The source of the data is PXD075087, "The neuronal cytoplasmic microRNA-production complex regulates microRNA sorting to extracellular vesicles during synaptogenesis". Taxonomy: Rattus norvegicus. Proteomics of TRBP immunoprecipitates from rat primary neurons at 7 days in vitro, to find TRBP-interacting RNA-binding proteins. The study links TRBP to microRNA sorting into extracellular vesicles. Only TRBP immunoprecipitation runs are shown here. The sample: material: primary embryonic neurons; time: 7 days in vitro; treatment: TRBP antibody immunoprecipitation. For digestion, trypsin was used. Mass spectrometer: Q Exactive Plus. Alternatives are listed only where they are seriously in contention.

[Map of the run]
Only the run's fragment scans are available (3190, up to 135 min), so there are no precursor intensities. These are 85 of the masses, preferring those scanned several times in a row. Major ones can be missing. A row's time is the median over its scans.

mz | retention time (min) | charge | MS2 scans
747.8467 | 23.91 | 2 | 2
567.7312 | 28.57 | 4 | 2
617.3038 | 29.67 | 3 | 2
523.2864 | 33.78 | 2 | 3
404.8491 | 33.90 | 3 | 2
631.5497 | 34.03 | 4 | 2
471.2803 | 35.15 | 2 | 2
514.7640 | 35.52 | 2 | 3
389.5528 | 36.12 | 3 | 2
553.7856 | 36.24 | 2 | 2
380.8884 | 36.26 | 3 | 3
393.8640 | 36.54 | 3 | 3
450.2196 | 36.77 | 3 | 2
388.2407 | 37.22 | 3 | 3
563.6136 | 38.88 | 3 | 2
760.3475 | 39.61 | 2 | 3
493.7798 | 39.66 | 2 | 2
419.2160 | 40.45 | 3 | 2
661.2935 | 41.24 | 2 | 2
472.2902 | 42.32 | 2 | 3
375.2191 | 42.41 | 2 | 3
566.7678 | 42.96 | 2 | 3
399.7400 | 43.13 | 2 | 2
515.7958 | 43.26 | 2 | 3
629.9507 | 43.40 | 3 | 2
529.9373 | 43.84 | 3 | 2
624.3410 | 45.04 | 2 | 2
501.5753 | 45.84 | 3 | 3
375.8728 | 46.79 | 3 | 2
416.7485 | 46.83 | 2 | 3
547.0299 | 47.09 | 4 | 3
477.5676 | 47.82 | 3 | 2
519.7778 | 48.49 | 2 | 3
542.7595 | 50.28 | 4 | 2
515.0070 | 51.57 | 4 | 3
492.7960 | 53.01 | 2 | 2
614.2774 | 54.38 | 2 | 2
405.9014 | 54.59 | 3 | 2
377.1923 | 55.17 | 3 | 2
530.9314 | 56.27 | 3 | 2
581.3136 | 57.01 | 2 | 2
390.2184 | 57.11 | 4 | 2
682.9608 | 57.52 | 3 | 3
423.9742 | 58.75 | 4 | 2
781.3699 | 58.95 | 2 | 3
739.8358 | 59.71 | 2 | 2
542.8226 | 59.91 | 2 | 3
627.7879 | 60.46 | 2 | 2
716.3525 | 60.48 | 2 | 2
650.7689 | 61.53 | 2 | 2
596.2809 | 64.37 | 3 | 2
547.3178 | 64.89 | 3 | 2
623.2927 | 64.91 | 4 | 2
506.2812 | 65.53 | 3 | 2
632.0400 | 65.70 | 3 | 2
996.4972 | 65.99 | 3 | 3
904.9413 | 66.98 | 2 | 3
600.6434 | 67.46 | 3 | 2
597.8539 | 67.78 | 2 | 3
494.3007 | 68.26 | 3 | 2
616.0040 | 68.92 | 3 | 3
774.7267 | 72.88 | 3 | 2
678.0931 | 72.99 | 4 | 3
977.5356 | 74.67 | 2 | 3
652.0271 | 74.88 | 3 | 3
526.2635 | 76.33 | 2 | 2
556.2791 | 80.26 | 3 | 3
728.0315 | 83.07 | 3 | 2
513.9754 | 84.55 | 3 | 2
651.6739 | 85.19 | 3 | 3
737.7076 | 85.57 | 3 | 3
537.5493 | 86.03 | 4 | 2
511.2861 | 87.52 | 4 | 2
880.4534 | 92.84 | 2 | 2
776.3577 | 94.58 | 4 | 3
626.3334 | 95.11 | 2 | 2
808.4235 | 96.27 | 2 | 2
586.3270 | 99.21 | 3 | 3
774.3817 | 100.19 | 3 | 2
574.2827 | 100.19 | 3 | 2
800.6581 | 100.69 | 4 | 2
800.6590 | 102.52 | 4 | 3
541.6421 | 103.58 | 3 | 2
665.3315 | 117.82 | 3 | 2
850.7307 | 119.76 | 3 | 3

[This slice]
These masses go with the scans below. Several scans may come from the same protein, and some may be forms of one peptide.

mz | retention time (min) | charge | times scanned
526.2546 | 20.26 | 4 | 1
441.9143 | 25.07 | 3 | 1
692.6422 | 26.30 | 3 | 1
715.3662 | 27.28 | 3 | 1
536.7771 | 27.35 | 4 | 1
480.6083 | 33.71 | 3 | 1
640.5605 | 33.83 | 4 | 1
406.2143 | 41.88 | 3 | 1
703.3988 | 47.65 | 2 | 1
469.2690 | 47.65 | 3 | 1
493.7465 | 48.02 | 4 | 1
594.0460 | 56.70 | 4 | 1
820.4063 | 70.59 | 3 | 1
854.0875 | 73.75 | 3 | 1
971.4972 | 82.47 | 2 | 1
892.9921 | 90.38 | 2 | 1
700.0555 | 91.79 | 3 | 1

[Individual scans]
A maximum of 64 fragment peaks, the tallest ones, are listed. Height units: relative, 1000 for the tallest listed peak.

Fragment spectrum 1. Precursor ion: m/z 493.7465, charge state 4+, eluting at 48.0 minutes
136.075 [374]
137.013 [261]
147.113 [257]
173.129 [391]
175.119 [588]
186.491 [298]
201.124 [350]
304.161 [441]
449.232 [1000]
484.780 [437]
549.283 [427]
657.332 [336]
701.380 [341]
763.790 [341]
Sequences that fit: {"ESLTEVSETVAQHKEER": "90%"}
Source protein: Reticulon-4 (Rtn4, Q9JK11)
Fragment annotation: y1 +R 175.119, y2 +E 304.161, y7²⁺ 449.232, y9²⁺ +TV 549.283, y11²⁺ +SE 657.332, SL-CO internal 173.129, SL internal 201.124

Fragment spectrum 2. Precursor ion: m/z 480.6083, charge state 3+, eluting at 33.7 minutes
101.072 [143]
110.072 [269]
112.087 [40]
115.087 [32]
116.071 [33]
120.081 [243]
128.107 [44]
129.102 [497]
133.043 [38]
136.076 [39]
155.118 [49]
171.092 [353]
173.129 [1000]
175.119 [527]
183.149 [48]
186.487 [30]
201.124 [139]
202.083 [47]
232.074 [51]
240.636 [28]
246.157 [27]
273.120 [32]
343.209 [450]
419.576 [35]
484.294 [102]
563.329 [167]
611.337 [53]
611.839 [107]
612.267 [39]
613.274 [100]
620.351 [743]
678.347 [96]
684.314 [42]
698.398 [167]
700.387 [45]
Sequences that fit: {"TVNSALRPNQAIR": "90%"}
Source protein: Complement C1q subcomponent subunit B (C1qb, P31721)
Fragment annotation: y1 +R 175.119, y6 698.398, y8²⁺ +LR 484.294, y10²⁺ +SA 563.329, y11²⁺ +N 620.351, b2 +TV 201.124, y11-NH3²⁺ 611.839, a2 173.129, NS internal 202.083, NSA internal 273.120, immonium Q 101.072, immonium R-NH3 112.087

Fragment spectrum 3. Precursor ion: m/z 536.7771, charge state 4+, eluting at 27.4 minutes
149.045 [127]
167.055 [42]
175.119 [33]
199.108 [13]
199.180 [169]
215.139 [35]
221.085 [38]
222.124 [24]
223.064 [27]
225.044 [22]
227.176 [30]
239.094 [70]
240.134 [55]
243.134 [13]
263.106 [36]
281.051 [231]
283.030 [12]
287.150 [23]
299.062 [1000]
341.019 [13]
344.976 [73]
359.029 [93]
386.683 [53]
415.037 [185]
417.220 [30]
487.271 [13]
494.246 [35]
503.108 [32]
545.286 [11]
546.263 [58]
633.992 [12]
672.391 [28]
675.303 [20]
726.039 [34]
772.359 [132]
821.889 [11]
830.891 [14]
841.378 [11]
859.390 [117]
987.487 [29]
Sequences that fit: {"LIEKESQESLKSPEENQR": "99%"}
Source protein: Nestin (Nes, P21263)
Fragment annotation: y1 +R 175.119, y3 +NQ 417.220, y4 +E 546.263, y5 +E 675.303, y6 +P 772.359, y6²⁺ 386.683, y7 +S 859.390, y8 +K 987.487, y8²⁺ 494.246, y14²⁺ 830.891, b2 +LI 227.176, y7-H2O 841.378, y14-H2O²⁺ 821.889, a2 199.180

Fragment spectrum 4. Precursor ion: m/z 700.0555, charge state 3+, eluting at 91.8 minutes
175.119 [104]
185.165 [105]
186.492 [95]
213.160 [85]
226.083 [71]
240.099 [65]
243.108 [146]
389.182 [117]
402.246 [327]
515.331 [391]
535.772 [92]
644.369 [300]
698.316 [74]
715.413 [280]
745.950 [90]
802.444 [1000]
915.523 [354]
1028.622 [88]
Sequences that fit: {"VKTLEEQNQLLSAELGGLR": "90%"}
Source protein: Nestin (Nes, P21263)
Fragment annotation: y1 +R 175.119, y4 +GGL 402.246, y5 +L 515.331, y6 +E 644.369, y7 +A 715.413, y8 +S 802.444, y9 +L 915.523, y10 +L 1028.622, b9²⁺ 535.772, QN internal 243.108

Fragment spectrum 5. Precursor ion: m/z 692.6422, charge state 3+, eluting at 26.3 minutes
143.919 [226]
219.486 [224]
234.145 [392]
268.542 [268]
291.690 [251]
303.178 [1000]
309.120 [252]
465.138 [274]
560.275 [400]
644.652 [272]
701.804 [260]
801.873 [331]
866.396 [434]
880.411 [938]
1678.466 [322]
Sequences that fit: {"ESQESLRSPEEEDQEAGR": "90%"}
Source protein: Nestin (Nes, P21263)
Fragment annotation: y3 +AGR 303.178, y5 +QE 560.275, y12²⁺ 701.804, y14²⁺ +SL 801.873, y15²⁺ +E 866.396

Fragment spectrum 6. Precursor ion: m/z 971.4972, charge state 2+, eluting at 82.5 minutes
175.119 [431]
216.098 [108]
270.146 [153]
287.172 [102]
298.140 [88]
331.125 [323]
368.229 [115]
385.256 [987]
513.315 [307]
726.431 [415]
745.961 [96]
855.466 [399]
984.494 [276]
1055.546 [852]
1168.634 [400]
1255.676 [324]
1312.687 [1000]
Sequences that fit: {"VSQDSLGSLAEENVQPLR": "99%"}
Source protein: Nestin (Nes, P21263)
Fragment annotation: y1 +R 175.119, y3 +PL 385.256, y4 +Q 513.315, y6 +NV 726.431, y7 +E 855.466, y9 +AE 1055.546, y10 +L 1168.634, y11 +S 1255.676, y12 +G 1312.687, y3-NH3 368.229, b3-NH3 298.140, a3 287.172, SQ internal 216.098, SQD internal 331.125

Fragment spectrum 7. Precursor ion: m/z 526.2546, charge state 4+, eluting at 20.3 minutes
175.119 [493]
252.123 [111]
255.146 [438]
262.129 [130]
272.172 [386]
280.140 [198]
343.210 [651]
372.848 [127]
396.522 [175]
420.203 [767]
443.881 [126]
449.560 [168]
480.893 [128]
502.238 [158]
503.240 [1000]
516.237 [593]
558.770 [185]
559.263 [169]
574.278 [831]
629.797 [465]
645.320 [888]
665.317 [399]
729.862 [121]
Sequences that fit: {"AAHEEERAHLNAQAAC(+57.02)APR": "99%"}
Source protein: Nestin (Nes, P21263)
Fragment annotation: y1 +R 175.119, y2 +P 272.172, y3 +A 343.210, y4 +C(+57.02) 503.240, y4²⁺ 252.123, y5 +A 574.278, y6 +A 645.320, b3 +AAH 280.140, b9²⁺ 516.237, b11²⁺ +LN 629.797, b11³⁺ 420.203, b12²⁺ +A 665.317, b12³⁺ 443.881, y2-NH3 255.146, b3-H2O 262.129

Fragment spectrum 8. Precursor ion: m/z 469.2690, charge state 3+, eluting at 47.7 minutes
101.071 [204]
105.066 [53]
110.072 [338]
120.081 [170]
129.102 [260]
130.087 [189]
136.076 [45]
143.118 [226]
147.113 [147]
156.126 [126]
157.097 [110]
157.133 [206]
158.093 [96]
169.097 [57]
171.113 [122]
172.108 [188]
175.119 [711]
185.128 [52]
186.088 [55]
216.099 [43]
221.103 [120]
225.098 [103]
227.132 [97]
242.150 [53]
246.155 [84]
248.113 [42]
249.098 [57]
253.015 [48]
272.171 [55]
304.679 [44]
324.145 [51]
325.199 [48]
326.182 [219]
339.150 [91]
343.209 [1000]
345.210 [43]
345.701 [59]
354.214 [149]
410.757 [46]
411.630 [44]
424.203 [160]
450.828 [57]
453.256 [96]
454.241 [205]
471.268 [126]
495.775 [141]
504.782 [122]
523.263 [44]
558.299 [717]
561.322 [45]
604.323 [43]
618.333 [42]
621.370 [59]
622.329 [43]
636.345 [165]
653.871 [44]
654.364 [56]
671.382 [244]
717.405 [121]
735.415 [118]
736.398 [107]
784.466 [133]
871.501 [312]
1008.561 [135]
Sequences that fit: {"VGIQHSLLSQPAR": "99%"}
Source protein: Polymerase delta-interacting protein 3 (Poldip3, A6HT84)
Fragment annotation: y1 +R 175.119, y2 +A 246.155, y3 +P 343.209, y3²⁺ 172.108, y4 +Q 471.268, y5 +S 558.299, y6 +L 671.382, y7 +L 784.466, y8 +S 871.501, y9 +H 1008.561, y9²⁺ 504.782, y12²⁺ +GIQ 653.871, b2 +VG 157.097, b6 622.329, b7 +L 735.415, y1-NH3 158.093, y3-H2O 325.199, y3-NH3 326.182, y4-H2O 453.256, y4-NH3 454.241, y6-NH3 654.364, y9-H2O²⁺ 495.775, b6-H2O 604.323, b7-H2O 717.405, a2 129.102, GI-CO internal 143.118, PA internal 169.097, GI internal 171.113, SQ internal 216.099, HS internal 225.098, IQ internal 242.150, immonium Q 101.071, immonium H 110.072

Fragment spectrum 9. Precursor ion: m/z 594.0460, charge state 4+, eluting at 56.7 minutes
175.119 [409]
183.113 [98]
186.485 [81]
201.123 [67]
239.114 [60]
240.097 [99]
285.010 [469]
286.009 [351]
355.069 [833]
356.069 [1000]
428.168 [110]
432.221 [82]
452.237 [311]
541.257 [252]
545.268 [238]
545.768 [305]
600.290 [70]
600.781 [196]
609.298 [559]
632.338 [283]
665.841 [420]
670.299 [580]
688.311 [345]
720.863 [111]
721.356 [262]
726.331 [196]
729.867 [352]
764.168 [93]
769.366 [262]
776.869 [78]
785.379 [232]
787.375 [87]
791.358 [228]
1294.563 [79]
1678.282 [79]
Sequences that fit: {"EC(+57.02)RLEVQQLQADRDSLQER": "99%"}
Source protein: Nestin (Nes, P21263)
Fragment annotation: y1 +R 175.119, y3 +QE 432.221, y5 +SL 632.338, y7²⁺ +RD 452.237, y9²⁺ +AD 545.268, y10²⁺ +Q 609.298, y11²⁺ +L 665.841, y12²⁺ +Q 729.867, b5 688.311, b6 +V 787.375, y10-H2O²⁺ 600.290, y10-NH3²⁺ 600.781, y12-H2O²⁺ 720.863, y12-NH3²⁺ 721.356, y13-NH3²⁺ 785.379, b3-H2O 428.168, b4-H2O 541.257, b5-H2O 670.299, b6-H2O 769.366, SL-H2O internal 183.113, SL internal 201.123, y9²⁺+i 545.768

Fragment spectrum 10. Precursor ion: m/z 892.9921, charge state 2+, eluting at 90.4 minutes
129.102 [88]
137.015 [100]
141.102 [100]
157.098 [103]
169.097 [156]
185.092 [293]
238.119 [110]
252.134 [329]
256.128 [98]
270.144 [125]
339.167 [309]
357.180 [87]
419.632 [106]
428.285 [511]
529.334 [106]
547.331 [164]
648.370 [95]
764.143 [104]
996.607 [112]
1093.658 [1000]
Sequences that fit: {"SPATFTSPPIGTVTPALK": "90%"}
Source protein: Polymerase delta-interacting protein 3 (Poldip3, A6HT84)
Fragment annotation: y4 428.285, y5 +T 529.334, y10 996.607, y11 +P 1093.658, y11²⁺ 547.331, b2 +SP 185.092, b3 +A 256.128, b4 +T 357.180, y1-H2O 129.102, b3-H2O 238.119, b4-H2O 339.167, a2 157.098, PA-CO internal 141.102, PA internal 169.097, PAT-H2O internal 252.134, PAT internal 270.144

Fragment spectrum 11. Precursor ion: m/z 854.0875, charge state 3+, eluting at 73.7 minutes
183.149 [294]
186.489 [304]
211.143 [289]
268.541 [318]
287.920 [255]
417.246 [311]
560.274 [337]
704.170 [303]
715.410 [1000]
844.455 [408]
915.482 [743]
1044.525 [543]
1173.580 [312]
Sequences that fit: {"SLQKENQEPLGYEEAEGQILER": "90%"}
Source protein: a variant or close relative of Nestin (Nes, P21263)
Fragment annotation: y3 +LER 417.246, y6 +GQI 715.410, y7 +E 844.455, y8 +A 915.482, y9 +E 1044.525, y10 +E 1173.580, PL-CO internal 183.149, PL internal 211.143, PLGYE internal 560.274

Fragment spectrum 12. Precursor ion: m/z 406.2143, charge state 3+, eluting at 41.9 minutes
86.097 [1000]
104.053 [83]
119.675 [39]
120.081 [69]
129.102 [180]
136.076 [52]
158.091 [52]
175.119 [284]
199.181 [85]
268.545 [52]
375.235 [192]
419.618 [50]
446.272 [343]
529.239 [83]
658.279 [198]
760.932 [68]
Sequences that fit: {"ARADDELASLR": "99%"}
Source protein: Nestin (Nes, P21263)
Fragment annotation: y1 +R 175.119, y3 +SL 375.235, y4 +A 446.272, b5 529.239, b6 +E 658.279, y1-NH3 158.091, immonium L/I 86.097

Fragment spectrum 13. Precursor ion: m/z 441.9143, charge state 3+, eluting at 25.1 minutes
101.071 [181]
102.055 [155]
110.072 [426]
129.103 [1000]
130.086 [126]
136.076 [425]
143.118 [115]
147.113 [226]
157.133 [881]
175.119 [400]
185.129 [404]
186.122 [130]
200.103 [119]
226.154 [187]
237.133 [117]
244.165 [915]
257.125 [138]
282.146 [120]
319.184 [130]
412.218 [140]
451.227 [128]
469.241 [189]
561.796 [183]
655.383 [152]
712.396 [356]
Sequences that fit: {"IAQGLEGPGKEPK": "90%"}
Source protein: Nestin (Nes, P21263)
Fragment annotation: y1 +K 147.113, y2 +P 244.165, y6 655.383, y7 +G 712.396, b2 +IA 185.129, y1-H2O 129.103, y1-NH3 130.086, y2-H2O 226.154, y6-H2O²⁺ 319.184, y8-H2O²⁺ 412.218, y11-NH3²⁺ 561.796, a2 157.133, GK internal 186.122, AQ internal 200.103, AQG internal 257.125, immonium Q 101.071, immonium E 102.055

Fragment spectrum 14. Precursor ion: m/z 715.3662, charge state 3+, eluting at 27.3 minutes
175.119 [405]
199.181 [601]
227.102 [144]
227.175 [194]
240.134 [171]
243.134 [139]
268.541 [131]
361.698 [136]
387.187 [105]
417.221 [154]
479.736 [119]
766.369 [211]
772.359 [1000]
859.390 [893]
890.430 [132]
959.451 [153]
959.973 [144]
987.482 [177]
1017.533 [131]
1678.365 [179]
The same neutral mass as scan 3, at another charge and at about the same time. The peaks in common include that scan's b2, y1, y3, y6, y7 and y8.
Sequences that fit: {"LIEKESQESLKSPEENQR": "90%"}
Source protein: Nestin (Nes, P21263)
Fragment annotation: y1 +R 175.119, y3 +NQ 417.221, y6 +PEE 772.359, y7 +S 859.390, y8 +K 987.482, y13²⁺ 766.369, y16²⁺ +EKE 959.451, b2 +LI 227.175, a2 199.181, PE internal 227.102, IE internal 243.134, EKE internal 387.187

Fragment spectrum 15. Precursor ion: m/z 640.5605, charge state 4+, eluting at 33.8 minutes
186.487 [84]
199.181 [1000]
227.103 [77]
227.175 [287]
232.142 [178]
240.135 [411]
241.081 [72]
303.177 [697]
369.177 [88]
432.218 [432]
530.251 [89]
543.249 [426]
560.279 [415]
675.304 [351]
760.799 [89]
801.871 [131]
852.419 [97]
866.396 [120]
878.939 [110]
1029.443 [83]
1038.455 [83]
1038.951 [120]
Relative to scan 5, this peptide measures about 483.31 Da heavier. The peaks in common include that scan's y3, y5, y14²⁺ and y15²⁺.
Sequences that fit: {"LIEKESQESLRSPEEEDQEAGR": "90%"}
Source protein: Nestin (Nes, P21263)
Fragment annotation: y2 +GR 232.142, y3 +A 303.177, y4 +E 432.218, y5 +Q 560.279, y6 +D 675.304, y14²⁺ 801.871, y15²⁺ +E 866.396, y18²⁺ +ESQ 1038.455, b2 +LI 227.175, y5-NH3 543.249, y18-H2O²⁺ 1029.443, a2 199.181, PE internal 227.103, y18²⁺+i 1038.951

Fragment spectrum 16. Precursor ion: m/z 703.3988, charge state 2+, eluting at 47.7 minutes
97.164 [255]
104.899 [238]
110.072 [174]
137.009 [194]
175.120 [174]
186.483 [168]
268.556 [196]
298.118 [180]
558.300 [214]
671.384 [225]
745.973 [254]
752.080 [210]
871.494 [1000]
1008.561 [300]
Same neutral mass as scan 8, in a different charge state and at about the same time. Shared peaks include scan 8's y1, y5, y6, y8 and y9.
Sequences that fit: {"VGIQHSLLSQPAR": "90%"}
Source protein: Polymerase delta-interacting protein 3 (Poldip3, A6HT84)
Fragment annotation: y1 +R 175.120, y5 558.300, y6 +L 671.384, y8 +SL 871.494, y9 +H 1008.561, immonium H 110.072

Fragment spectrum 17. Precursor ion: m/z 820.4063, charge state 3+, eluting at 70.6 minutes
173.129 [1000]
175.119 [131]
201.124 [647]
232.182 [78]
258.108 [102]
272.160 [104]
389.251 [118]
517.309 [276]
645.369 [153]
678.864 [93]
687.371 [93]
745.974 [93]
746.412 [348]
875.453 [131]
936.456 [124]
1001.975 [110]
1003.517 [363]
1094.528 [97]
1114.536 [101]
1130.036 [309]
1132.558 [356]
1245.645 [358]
Sequences that fit: {"SLAGQDQEEQKLEQETQQTLR": "99%"}
Source protein: Nestin (Nes, P21263)
Fragment annotation: y1 +R 175.119, y3 +TL 389.251, y4 +Q 517.309, y5 +Q 645.369, y6 +T 746.412, y7 +E 875.453, y8 +Q 1003.517, y9 +E 1132.558, y10 +L 1245.645, y11²⁺ +K 687.371, y18²⁺ 1094.528, y19²⁺ +A 1130.036, b2 +SL 201.124, b3 +A 272.160, y11-NH3²⁺ 678.864, a2 173.129, QE internal 258.108

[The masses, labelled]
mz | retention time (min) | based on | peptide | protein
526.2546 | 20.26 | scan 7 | AAHEEERAHLNAQAAC(+57.02)APR | Nes
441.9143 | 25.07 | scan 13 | IAQGLEGPGKEPK | Nes
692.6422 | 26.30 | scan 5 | ESQESLRSPEEEDQEAGR | Nes
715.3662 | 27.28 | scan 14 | LIEKESQESLKSPEENQR | Nes
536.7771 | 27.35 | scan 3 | LIEKESQESLKSPEENQR | Nes
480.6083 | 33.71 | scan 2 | TVNSALRPNQAIR | C1qb
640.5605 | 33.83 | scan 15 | LIEKESQESLRSPEEEDQEAGR | Nes
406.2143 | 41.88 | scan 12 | ARADDELASLR | Nes
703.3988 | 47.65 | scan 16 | VGIQHSLLSQPAR | Poldip3
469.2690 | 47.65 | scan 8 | VGIQHSLLSQPAR | Poldip3
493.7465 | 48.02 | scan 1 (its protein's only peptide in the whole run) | ESLTEVSETVAQHKEER | Rtn4 (rests on one peptide)
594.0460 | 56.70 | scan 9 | EC(+57.02)RLEVQQLQADRDSLQER | Nes
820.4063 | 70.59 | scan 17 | SLAGQDQEEQKLEQETQQTLR | Nes
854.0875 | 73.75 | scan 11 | SLQKENQEPLGYEEAEGQILER | a variant or close relative of Nes
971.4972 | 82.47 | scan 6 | VSQDSLGSLAEENVQPLR | Nes
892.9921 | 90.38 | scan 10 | SPATFTSPPIGTVTPALK | Poldip3
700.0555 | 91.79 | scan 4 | VKTLEEQNQLLSAELGGLR | Nes

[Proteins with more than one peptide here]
- Scans 3, 4, 5, 6, 7, 9, 11, 12, 13, 14, 15 and 17: 11 peptides of Nestin (Nes, P21263) or of its close relatives.
- Scans 8, 10 and 16: 2 peptides of Polymerase delta-interacting protein 3 (Poldip3, A6HT84). These scans cover residues 34-46 and 127-144 of its 420 residues.